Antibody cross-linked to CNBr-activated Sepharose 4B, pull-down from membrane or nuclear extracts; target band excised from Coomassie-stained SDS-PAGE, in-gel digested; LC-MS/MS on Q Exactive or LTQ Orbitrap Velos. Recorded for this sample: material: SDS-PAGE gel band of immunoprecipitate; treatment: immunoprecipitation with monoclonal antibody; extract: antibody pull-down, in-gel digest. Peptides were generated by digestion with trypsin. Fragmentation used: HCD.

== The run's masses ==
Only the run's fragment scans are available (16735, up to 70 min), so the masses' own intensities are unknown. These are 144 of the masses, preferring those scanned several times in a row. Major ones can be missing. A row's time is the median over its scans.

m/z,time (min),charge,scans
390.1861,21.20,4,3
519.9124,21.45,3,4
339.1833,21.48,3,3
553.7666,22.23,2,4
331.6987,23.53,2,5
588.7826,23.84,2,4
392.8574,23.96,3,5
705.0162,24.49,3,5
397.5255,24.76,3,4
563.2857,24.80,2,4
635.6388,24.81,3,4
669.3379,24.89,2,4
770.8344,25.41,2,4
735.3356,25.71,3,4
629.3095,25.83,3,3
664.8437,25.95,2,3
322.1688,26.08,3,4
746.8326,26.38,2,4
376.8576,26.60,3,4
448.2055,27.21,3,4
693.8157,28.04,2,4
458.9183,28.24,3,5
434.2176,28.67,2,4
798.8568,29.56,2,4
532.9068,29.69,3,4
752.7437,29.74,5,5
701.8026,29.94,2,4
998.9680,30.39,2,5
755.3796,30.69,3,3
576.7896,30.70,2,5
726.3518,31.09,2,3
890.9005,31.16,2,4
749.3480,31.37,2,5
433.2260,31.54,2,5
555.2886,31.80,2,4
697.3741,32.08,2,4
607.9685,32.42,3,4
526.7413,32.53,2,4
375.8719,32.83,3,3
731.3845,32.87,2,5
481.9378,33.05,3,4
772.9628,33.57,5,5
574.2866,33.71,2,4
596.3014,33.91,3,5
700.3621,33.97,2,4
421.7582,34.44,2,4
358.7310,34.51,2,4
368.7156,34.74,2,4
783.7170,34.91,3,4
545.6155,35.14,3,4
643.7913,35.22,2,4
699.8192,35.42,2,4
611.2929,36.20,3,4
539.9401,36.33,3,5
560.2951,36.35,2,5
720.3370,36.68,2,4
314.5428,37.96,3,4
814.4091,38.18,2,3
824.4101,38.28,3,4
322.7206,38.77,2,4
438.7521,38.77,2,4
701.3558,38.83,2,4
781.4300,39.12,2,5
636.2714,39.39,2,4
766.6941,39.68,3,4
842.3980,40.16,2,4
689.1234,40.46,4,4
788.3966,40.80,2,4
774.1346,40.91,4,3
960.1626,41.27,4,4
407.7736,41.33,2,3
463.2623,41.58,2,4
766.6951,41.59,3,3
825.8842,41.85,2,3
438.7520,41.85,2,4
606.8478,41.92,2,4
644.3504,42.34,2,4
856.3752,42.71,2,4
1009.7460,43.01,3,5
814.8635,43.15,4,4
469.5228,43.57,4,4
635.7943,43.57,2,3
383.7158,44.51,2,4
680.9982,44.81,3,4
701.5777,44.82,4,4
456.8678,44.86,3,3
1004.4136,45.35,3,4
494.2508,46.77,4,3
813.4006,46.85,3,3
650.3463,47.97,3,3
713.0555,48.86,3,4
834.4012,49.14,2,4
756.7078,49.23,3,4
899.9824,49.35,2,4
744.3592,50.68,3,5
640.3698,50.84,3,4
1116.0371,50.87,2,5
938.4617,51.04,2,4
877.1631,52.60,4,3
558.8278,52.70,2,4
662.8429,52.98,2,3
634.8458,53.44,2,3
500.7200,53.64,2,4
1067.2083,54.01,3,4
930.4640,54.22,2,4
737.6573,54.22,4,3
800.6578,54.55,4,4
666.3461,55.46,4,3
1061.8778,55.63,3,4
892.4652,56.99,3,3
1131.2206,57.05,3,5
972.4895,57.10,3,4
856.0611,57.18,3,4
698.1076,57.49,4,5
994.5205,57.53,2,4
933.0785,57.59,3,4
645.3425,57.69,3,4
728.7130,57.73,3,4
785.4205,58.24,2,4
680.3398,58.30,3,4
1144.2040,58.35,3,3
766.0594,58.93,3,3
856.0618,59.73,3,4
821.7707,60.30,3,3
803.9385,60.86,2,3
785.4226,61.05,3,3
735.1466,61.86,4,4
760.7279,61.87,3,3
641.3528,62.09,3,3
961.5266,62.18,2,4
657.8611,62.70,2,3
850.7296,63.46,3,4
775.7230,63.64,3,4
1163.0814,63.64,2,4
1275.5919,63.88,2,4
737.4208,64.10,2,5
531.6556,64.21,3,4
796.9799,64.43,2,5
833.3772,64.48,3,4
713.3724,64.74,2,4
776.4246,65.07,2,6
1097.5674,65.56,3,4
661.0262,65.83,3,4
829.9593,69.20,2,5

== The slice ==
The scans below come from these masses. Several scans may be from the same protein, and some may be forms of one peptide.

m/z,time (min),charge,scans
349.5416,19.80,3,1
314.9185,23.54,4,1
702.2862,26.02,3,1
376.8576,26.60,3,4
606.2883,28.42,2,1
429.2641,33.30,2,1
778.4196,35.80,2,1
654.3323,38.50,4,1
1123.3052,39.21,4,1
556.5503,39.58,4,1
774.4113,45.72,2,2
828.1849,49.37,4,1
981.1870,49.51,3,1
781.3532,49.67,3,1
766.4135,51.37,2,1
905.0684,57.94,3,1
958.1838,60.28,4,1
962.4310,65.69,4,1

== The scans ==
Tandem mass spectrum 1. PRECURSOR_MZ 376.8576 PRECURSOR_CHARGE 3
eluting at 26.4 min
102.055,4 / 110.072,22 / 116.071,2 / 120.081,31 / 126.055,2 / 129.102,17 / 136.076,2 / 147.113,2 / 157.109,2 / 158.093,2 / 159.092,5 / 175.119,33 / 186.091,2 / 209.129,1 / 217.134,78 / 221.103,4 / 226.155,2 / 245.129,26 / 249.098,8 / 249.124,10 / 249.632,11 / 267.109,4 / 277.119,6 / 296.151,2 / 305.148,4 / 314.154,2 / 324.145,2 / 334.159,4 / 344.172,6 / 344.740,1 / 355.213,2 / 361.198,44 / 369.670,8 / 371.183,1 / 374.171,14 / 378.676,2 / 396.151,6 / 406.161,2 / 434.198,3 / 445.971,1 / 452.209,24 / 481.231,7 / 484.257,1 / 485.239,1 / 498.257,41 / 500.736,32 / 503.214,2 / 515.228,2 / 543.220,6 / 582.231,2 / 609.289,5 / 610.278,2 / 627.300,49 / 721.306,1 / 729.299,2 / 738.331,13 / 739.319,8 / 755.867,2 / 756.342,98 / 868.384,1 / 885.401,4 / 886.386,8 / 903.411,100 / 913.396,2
Fragment annotation:
y1 +R	175.119
y2 +W	361.198
y3 +H	498.257
y3++	249.632
y4 +E	627.300
y4++	314.154
y5 +E	756.342
y5++	378.676
y6 +F	903.411
y6++	452.209
y7++ +P	500.736
y7+++	334.159
b2 +KP	226.155
y1-H2O	157.109
y1-NH3	158.093
y2-NH3	344.172
y3-NH3	481.231
y4-H2O	609.289
y4-NH3	610.278
y4-H2O++	305.148
y5-H2O	738.331
y5-NH3	739.319
y5-H2O++	369.670
y6-H2O	885.401
y6-NH3	886.386
b2-NH3	209.129
b3-H2O	355.213
b4-H2O	484.257
b4-NH3	485.239
precursor-NH3+++	371.183
int(PF-CO)	217.134
int(PF)	245.129
int(EH-H2O)	249.098
int(FE-CO)	249.124
int(EH)	267.109
int(FE)	277.119
int(HW-CO)	296.151
int(HW)	324.145
int(PFE)	374.171
int(EEH)	396.151
int(FEE)	406.161
int(PFEE)	503.214
int(FEEH)	543.220
int(EEHW)	582.231
E immonium	102.055
H immonium	110.072
F immonium	120.081
W immonium	159.092
Top candidate: KPFEEHWR
How sure: near certain
From: Succinate dehydrogenase [ubiquinone] flavoprotein subunit, mitochondrial (SDHA, P31040, Homo sapiens)

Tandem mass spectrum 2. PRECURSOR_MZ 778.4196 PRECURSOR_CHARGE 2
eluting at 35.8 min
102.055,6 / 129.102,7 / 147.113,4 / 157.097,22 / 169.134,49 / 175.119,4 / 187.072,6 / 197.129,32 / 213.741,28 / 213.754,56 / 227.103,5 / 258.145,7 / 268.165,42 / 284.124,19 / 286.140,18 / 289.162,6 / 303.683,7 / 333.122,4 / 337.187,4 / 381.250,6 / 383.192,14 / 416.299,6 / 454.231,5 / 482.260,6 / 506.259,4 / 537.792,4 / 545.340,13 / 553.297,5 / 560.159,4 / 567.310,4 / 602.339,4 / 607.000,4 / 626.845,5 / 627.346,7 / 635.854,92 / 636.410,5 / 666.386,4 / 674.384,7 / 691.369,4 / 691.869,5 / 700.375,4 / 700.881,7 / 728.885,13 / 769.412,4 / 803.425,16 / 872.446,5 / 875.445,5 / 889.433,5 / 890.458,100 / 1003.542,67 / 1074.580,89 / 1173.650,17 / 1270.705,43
Fragment annotation:
y1 +K	147.113
y3 +RL	416.299
y4 +E	545.340
y5 +E	674.384
y6 +E	803.425
y7 +S	890.458
y8 +L	1003.542
y9 +A	1074.580
y9++	537.792
y10 +V	1173.650
y11 +P	1270.705
y11++	635.854
y12++ +E	700.375
y13++ +G	728.885
b2 +VG	157.097
b3 +E	286.140
b4 +P	383.192
b5 +V	482.260
b6 +A	553.297
b7 +L	666.386
y7-H2O	872.446
y11-H2O++	626.845
y11-NH3++	627.346
y12-H2O++	691.369
a2	129.102
a3	258.145
precursor-H2O++	769.412
int(PV-CO)	169.134
int(GE)	187.072
int(PV)	197.129
int(EP)	227.103
int(PVA)	268.165
int(GEP)	284.124
int(PVAL)	381.250
E immonium	102.055
y12-H2O++ iso1	691.869
Top candidate: VGEPVALSEEERLK
How sure: near certain
From: Splicing factor 3B subunit 2 (SF3B2, Q13435, Homo sapiens)

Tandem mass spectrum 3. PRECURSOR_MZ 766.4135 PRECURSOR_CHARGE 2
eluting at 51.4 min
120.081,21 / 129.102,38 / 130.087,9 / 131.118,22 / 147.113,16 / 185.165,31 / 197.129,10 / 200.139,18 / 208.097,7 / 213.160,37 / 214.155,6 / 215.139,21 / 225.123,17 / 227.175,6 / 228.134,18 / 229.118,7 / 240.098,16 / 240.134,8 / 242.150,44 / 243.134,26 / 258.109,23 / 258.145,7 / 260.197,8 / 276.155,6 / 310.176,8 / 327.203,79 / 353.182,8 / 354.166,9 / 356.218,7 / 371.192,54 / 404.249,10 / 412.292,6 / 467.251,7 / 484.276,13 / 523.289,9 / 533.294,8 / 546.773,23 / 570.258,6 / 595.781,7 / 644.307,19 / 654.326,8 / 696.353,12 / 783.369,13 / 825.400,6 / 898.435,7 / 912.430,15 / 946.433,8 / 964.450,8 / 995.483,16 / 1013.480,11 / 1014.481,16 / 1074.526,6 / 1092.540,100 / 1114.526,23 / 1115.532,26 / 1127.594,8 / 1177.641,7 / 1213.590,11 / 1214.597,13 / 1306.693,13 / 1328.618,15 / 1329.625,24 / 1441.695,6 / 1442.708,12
Fragment annotation:
y1 +K	147.113
y2 +Y	310.176
y4 +ME	570.258
y7 +NTI	898.435
y8 +P	995.483
y9 +P	1092.540
y9++	546.773
b2 +VL	213.160
b3 +N	327.203
y1-H2O	129.102
y1-NH3	130.087
y9-H2O	1074.526
a2	185.165
int(PPNTI)	523.289
int(PPNTIM)	654.326
Top candidate: VLNLPPNTIMEYK
How sure: near certain
From: Eukaryotic translation initiation factor 4E type 2 (EIF4E2, O60573, Homo sapiens)
Looks chimeric with: IQEIIEQLDVTTSEYEKEK, 3+, precursor 765.72. Ions: b2 242.150, y2 276.155, b3 371.192, y3 404.249, b4 484.276, y4 533.294, y5 696.353, y6 825.400, y7 912.430, y8 1013.480, y9 1114.526, y10 1213.590, y11 1328.618

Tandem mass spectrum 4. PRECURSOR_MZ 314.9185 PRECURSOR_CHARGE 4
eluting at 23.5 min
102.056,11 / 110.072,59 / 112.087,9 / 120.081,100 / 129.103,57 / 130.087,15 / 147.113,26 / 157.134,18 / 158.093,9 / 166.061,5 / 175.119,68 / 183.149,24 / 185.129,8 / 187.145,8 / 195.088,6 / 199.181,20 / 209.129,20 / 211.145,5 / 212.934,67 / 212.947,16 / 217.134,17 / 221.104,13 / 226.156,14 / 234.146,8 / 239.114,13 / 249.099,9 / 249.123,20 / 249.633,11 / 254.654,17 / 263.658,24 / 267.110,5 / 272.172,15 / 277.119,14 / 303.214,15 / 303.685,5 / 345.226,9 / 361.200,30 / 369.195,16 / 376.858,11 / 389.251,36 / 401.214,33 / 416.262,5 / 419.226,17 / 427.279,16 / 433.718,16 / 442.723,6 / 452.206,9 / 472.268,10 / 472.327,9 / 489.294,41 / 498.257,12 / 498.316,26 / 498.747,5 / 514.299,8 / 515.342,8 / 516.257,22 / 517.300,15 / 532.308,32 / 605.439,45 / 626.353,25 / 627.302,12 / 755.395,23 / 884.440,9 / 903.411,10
Relative to scan 1, the neutral mass is about 128.09 Da heavier. Shared peaks include scan 1's b2. Shifted by that mass: scan 1's y1 to 303.214 (y2 here), y2 to 489.294 (y3 here), y3 to 626.353 (y4 here), y4 to 755.395 (y5 here), y5 to 884.440 (y6 here).
Fragment annotation:
y1 +K	147.113
y2 +R	303.214
y3 +W	489.294
y4 +H	626.353
y5 +E	755.395
y6 +E	884.440
y6++	442.723
y7++ +F	516.257
y8+++ +P	376.858
b2 +KP	226.156
y1-H2O	129.103
y1-NH3	130.087
y3-NH3	472.268
y5-H2O++	369.195
y6-H2O++	433.718
b2-NH3	209.129
a3	345.226
E immonium	102.056
H immonium	110.072
R-NH3 immonium	112.087
F immonium	120.081
Top candidate: KPFEEHWRK
How sure: near certain
From: Succinate dehydrogenase [ubiquinone] flavoprotein subunit, mitochondrial (SDHA, P31040, Homo sapiens)

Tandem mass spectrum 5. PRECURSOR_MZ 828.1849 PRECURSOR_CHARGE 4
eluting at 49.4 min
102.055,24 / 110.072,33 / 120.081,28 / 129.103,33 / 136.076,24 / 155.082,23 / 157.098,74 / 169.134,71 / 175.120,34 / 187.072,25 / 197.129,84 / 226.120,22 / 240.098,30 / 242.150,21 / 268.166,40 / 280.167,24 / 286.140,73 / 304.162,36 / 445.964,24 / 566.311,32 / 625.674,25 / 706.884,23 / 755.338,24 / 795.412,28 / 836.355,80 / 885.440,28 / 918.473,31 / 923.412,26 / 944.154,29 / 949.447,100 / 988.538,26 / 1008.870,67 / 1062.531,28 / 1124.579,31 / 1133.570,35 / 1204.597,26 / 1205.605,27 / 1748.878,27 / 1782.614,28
Fragment annotation:
y1 +R	175.120
y2 +E	304.162
y6	836.355
y7 +L	949.447
y8 +L	1062.531
y9 +A	1133.570
y10 +A	1204.597
y26+++	1008.870
b2 +VG	157.098
b3 +E	286.140
y7-CH4SO	885.440
a2	129.103
int(PV-CO)	169.134
int(GE)	187.072
int(PV)	197.129
int(PVA)	268.166
E immonium	102.055
y10 iso1	1205.605
Top candidate: VGEPVALSEEERLKLAQQQAALLM(+15.99)QQEER
How sure: very likely
From: Splicing factor 3B subunit 2 (SF3B2, Q13435, Homo sapiens)

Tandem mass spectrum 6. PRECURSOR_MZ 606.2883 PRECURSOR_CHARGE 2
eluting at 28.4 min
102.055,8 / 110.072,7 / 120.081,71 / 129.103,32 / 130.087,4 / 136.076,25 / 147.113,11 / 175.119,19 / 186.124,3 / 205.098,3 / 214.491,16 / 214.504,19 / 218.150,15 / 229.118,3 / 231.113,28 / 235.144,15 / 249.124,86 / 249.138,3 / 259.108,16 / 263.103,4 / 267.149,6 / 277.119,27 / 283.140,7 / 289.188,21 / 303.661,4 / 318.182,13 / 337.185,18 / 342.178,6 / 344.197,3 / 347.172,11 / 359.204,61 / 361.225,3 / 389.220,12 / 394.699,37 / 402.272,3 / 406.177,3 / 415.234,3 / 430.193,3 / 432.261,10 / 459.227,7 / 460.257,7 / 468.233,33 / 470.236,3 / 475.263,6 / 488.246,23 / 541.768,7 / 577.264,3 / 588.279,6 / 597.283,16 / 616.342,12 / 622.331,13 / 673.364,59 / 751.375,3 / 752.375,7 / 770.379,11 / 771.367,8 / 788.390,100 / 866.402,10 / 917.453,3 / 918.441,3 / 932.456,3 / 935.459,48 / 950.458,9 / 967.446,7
Fragment annotation: no ion series assigned
Top candidate: unidentified

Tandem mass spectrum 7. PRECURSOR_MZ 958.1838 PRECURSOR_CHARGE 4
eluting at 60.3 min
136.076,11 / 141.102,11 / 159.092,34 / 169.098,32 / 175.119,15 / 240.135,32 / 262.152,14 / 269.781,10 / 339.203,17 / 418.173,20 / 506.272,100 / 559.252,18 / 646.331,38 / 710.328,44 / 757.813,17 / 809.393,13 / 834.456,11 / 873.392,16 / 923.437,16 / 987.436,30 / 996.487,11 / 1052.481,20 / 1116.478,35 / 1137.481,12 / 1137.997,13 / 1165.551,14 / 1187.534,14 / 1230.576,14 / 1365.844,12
Fragment annotation:
y1 +R	175.119
y2 +S	262.152
y4 +PF	506.272
y6 +GM(+15.99)	710.328
y7 +Y	873.392
y8 +N	987.436
y9 +E	1116.478
b5	559.252
y6-CH4SO	646.331
y7-CH4SO	809.393
y8-CH4SO	923.437
y9-CH4SO	1052.481
int(AP-CO)	141.102
int(AP)	169.098
int(APA)	240.135
int(PAAV)	339.203
Y immonium	136.076
W immonium	159.092
Top candidate: GSDWLGDQDAIHYM(+15.99)TEQAPAAVVELENYGM(+15.99)PFSR
How sure: very likely
From: Succinate dehydrogenase [ubiquinone] flavoprotein subunit, mitochondrial (SDHA, P31040, Homo sapiens)

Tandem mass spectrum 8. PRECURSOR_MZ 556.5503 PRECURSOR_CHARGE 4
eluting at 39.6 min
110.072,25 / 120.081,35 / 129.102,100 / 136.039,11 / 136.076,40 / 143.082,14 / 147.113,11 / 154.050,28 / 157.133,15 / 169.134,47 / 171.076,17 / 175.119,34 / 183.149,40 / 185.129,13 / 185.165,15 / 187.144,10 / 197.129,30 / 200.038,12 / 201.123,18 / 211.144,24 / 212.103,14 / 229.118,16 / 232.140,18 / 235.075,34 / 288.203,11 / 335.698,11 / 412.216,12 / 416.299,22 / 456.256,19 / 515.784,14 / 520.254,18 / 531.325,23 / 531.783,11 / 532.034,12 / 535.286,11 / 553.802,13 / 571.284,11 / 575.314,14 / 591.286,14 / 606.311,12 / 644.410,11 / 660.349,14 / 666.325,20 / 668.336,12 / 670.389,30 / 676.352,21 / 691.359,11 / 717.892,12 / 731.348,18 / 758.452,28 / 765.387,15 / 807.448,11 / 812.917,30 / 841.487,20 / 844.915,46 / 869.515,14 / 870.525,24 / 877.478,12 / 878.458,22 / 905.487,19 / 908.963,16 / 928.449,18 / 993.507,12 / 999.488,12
Fragment annotation:
y1 +R	175.119
y2 +L	288.203
y3 +K	416.299
y4 +D	531.325
y5 +L	644.410
y6 +N	758.452
y7 +M(+15.99)	905.487
y15++	844.915
y16++ +K	908.963
y16+++	606.311
y18+++ +PI	676.352
y19++++ +P	531.783
b2 +VP	197.129
y7-CH4SO	841.487
y15-CH4SO++	812.917
a2	169.134
y19++++ iso1	532.034
Top candidate: VPPIKPNAGEESVM(+15.99)NLDKLR
How sure: near certain
From: Succinate dehydrogenase [ubiquinone] flavoprotein subunit, mitochondrial (SDHA, P31040, Homo sapiens)

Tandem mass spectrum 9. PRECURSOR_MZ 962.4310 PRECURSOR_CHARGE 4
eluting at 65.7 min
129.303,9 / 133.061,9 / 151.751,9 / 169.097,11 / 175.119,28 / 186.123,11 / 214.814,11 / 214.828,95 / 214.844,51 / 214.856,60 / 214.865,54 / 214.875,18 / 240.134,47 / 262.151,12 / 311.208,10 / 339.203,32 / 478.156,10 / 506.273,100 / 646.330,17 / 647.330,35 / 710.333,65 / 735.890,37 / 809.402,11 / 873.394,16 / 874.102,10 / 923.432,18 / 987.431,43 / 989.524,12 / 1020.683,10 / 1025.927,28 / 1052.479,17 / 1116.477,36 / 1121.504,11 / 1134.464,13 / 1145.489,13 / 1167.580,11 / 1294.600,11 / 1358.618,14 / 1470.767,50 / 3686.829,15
Fragment annotation: no ion series assigned
Top candidate: unassigned

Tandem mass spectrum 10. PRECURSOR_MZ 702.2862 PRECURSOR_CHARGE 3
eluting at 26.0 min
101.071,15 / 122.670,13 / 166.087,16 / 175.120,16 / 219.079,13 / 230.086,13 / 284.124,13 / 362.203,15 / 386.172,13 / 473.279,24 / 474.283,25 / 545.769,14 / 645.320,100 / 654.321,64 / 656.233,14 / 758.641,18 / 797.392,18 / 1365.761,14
Fragment annotation: no ion series assigned
Top candidate: unknown

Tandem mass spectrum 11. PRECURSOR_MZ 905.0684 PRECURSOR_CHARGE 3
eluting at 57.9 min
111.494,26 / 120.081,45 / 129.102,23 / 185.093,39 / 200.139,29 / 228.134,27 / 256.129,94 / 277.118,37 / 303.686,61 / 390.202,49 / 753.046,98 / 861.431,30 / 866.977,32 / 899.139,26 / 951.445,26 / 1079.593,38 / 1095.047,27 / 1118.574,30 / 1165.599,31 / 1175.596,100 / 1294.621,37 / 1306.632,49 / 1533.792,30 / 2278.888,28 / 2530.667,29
Fragment annotation: no ion series assigned
Top candidate: no peptide assigned

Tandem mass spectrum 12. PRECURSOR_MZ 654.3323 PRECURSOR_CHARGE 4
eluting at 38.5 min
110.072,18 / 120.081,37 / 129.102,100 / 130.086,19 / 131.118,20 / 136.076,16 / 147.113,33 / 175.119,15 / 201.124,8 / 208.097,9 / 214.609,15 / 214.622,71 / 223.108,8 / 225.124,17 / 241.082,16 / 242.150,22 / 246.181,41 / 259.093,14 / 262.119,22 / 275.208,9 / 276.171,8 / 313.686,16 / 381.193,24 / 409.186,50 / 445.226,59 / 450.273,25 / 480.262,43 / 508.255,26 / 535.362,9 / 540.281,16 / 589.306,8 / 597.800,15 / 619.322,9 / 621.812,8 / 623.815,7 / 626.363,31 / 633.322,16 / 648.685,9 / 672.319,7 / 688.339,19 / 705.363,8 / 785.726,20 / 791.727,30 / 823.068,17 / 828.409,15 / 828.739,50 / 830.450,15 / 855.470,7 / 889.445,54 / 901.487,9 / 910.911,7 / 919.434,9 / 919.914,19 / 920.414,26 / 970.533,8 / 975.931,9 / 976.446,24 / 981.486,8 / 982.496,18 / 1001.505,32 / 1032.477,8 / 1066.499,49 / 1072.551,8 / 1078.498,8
Fragment annotation:
y1 +K	147.113
y2 +K	275.208
y4 +LF	535.362
y8	981.486
y17++	1001.505
y20+++ +EEL	791.727
b2 +IQ	242.150
y1-H2O	129.102
y1-NH3	130.086
b2-NH3	225.124
H immonium	110.072
F immonium	120.081
Top candidate: IQEELSALRAEHQQDSEDLFKK
How sure: very likely
From: SUN domain-containing protein 2 (SUN2, Q9UH99, Homo sapiens)

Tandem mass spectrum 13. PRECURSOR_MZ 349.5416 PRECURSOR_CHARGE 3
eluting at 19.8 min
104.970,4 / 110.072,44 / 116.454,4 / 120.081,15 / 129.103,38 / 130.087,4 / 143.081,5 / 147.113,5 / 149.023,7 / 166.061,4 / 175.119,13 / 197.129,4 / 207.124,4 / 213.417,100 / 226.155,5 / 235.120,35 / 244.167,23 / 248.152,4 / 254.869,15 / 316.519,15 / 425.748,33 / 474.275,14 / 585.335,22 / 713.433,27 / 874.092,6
Fragment annotation:
y1 +K	147.113
y2 +P	244.167
y5 +LNN	585.335
y6 +K	713.433
y7++ +H	425.748
y8++ +P	474.275
y8+++	316.519
b2 +VP	197.129
y1-H2O	129.103
y1-NH3	130.087
y2-H2O	226.155
H immonium	110.072
Top candidate: VPHKLNNPK
How sure: near certain
From: U5 small nuclear ribonucleoprotein 200 kDa helicase (SNRNP200, O75643, Homo sapiens)

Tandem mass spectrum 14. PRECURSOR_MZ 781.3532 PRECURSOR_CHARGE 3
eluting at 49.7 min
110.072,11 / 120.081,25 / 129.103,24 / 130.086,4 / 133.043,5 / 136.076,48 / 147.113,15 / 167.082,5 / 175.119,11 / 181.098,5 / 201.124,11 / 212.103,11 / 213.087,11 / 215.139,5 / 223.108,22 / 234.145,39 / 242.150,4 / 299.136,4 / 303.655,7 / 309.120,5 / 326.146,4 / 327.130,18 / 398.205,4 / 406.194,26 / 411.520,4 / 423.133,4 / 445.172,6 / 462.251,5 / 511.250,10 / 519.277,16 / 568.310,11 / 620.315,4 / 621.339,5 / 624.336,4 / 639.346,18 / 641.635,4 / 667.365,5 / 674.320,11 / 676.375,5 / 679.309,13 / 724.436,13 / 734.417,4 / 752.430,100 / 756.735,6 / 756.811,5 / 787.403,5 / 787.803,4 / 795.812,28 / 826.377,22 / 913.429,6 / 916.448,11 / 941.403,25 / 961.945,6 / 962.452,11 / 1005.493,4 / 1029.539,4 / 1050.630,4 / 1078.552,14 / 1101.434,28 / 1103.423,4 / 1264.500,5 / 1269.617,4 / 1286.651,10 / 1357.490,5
Fragment annotation: no ion series assigned
Top candidate: unidentified
Part of the spectrum fits: KGPDGLALPNNYC(+57.02)DFC(+57.02)LGDSK, 3+, precursor 781.02. Ions: y1 147.113, y2 234.145, b4 398.205, y4 406.194, y5 519.277, b6 568.310, b7 639.346, y6 679.309, b8 752.430, y7 826.377, y8 941.403, y9 1101.434, y10 1264.500

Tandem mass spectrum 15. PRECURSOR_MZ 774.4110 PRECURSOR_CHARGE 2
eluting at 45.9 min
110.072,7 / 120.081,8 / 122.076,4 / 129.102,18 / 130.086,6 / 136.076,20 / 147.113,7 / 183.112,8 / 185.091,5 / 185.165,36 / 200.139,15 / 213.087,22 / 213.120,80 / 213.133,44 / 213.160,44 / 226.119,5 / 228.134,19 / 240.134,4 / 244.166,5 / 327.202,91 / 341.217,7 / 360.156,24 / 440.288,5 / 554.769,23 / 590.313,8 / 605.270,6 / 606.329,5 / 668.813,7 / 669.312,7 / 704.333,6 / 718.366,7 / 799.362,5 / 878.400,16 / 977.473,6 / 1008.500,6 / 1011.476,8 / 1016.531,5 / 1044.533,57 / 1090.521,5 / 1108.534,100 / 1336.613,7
Against scan 3, the neutral mass is about 15.99 Da heavier. The peaks in common include that scan's b2, b3 and y1. Moved by the same mass, divided by the ion's charge: that scan's y8 to 1011.476, y9 to 1108.534, y9++ to 554.769.
Fragment annotation:
y1 +K	147.113
y8	1011.476
y9 +P	1108.534
y9++	554.769
b2 +VL	213.160
b3 +N	327.202
b4 +L	440.288
y1-H2O	129.102
y1-NH3	130.086
y9-CH4SO	1044.533
y9-H2O	1090.521
a2	185.165
int(LN-CO)	200.139
int(LN)	228.134
int(LNL)	341.217
Y immonium	136.076
Top candidate: VLNLPPNTIM(+15.99)EYK
How sure: very likely
From: Eukaryotic translation initiation factor 4E type 2 (EIF4E2, O60573, Homo sapiens)
Looks chimeric with: VIPDFVC(+57.02)QGGDITK, 2+, precursor 774.89. Ions: y6 590.313, y8 878.400, y9 977.473, y12 1336.613

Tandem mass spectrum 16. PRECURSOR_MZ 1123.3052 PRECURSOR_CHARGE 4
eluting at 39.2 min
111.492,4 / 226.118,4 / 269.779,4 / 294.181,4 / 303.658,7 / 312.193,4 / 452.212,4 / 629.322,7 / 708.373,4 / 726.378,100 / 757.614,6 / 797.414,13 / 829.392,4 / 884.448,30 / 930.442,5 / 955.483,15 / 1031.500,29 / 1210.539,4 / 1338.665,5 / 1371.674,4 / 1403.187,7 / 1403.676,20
Fragment annotation: no ion series assigned
Top candidate: no reliable match

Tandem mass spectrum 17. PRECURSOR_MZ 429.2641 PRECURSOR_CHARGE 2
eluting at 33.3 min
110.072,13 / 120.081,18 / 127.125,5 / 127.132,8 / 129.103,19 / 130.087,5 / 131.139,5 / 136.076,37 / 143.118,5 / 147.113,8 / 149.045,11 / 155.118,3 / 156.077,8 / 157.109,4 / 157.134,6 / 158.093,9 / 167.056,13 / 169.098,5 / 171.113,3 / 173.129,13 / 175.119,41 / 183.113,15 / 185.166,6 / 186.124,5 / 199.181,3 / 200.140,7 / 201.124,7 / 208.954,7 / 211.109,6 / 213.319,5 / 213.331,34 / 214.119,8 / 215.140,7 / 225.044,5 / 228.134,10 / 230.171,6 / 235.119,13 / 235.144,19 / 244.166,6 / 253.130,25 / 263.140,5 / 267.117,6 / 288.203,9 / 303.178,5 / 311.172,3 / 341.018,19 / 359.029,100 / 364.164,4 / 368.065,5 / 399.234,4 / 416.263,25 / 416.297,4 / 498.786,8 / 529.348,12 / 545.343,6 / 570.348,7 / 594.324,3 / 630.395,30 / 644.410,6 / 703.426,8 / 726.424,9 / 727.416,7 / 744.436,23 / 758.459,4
Fragment annotation:
y1 +R	175.119
y2 +Q	303.178
y3 +L	416.263
y4 +L	529.348
y5 +T	630.395
y6 +N	744.436
b2 +LN	228.134
y1-H2O	157.109
y1-NH3	158.093
y3-NH3	399.234
y6-H2O	726.424
y6-NH3	727.416
b2-NH3	211.109
b3-H2O	311.172
a2	200.140
Top candidate: LNTLLQR
How sure: very likely

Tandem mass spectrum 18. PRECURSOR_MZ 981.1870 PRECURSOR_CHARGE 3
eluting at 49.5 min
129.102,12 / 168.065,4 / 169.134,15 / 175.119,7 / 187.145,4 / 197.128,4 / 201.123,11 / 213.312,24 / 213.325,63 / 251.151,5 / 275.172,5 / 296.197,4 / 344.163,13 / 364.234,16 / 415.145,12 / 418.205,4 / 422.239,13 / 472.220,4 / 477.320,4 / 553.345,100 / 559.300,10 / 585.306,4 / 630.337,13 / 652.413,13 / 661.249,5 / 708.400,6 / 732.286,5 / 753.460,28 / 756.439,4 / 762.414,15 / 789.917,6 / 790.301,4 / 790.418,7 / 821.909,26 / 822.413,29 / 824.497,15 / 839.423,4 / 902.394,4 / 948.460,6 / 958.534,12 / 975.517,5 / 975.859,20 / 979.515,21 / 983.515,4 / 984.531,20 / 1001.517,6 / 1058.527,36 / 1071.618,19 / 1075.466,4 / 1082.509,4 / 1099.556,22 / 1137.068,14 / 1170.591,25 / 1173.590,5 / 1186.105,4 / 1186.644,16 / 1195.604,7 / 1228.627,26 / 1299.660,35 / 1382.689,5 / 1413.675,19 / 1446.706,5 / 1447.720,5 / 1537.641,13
Fragment annotation:
y1 +R	175.119
y5	553.345
y6 +V	652.413
y7 +T	753.460
y8 +A	824.497
y9 +C(+57.02)	984.531
y10 +D	1099.556
y11 +A	1170.591
y13 +NE	1413.675
b2 +VT	201.123
b6	762.414
b8 +PV	958.534
b9 +I	1071.618
b10 +D	1186.644
b12++ +KT	708.400
b17++	979.515
y18-H2O++	983.515
b3-H2O	296.197
b20-NH3++	1137.068
b21-H2O++	1186.105
precursor-NH3+++	975.517
int(PV-CO)	169.134
int(PV)	197.128
Top candidate: VTLEYRPVIDKTLNEADC(+57.02)ATVPPAIR
How sure: near certain
From: Succinate dehydrogenase [ubiquinone] flavoprotein subunit, mitochondrial (SDHA, P31040, Homo sapiens)
Looks chimeric with: DSDPVM(+15.99)AGIGEEIAHFQK, 2+, precursor 980.46. Ions: y2 275.172, b4 415.145, y3 422.239, y4 559.300, y5 630.337, b6 661.249, b7 732.286, b9 902.394, y9 1058.527, y11 1228.627, y12 1299.660, y13 1446.706

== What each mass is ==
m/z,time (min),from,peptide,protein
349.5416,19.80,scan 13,VPHKLNNPK,SNRNP200
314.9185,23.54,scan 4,KPFEEHWRK,SDHA
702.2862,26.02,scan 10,unlabelled,-
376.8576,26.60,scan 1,KPFEEHWR,SDHA
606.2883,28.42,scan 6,unlabelled,-
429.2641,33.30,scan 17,LNTLLQR,-
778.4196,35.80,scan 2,VGEPVALSEEERLK,SF3B2
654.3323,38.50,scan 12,IQEELSALRAEHQQDSEDLFKK,SUN2
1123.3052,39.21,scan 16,unlabelled,-
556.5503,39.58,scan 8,VPPIKPNAGEESVM(+15.99)NLDKLR,SDHA
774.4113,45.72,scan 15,VLNLPPNTIM(+15.99)EYK,EIF4E2
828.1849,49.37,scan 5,VGEPVALSEEERLKLAQQQAALLM(+15.99)QQEER,SF3B2
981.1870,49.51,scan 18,VTLEYRPVIDKTLNEADC(+57.02)ATVPPAIR,SDHA
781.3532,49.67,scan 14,unlabelled,-
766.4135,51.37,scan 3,VLNLPPNTIMEYK,EIF4E2
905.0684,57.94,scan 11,unlabelled,-
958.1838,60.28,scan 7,GSDWLGDQDAIHYM(+15.99)TEQAPAAVVELENYGM(+15.99)PFSR,SDHA
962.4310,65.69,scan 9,unlabelled,-

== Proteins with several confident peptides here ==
- Scans 1, 4, 7, 8 and 18: 5 peptides of Succinate dehydrogenase [ubiquinone] flavoprotein subunit, mitochondrial (SDHA, P31040, Homo sapiens). These scans cover residues 129-162, 481-500, 616-624 and 637-662 of its 664 residues.
- Scans 2 and 5: 2 peptides of Splicing factor 3B subunit 2 (SF3B2, Q13435, Homo sapiens). These scans cover residues 135-163 of its 895 residues.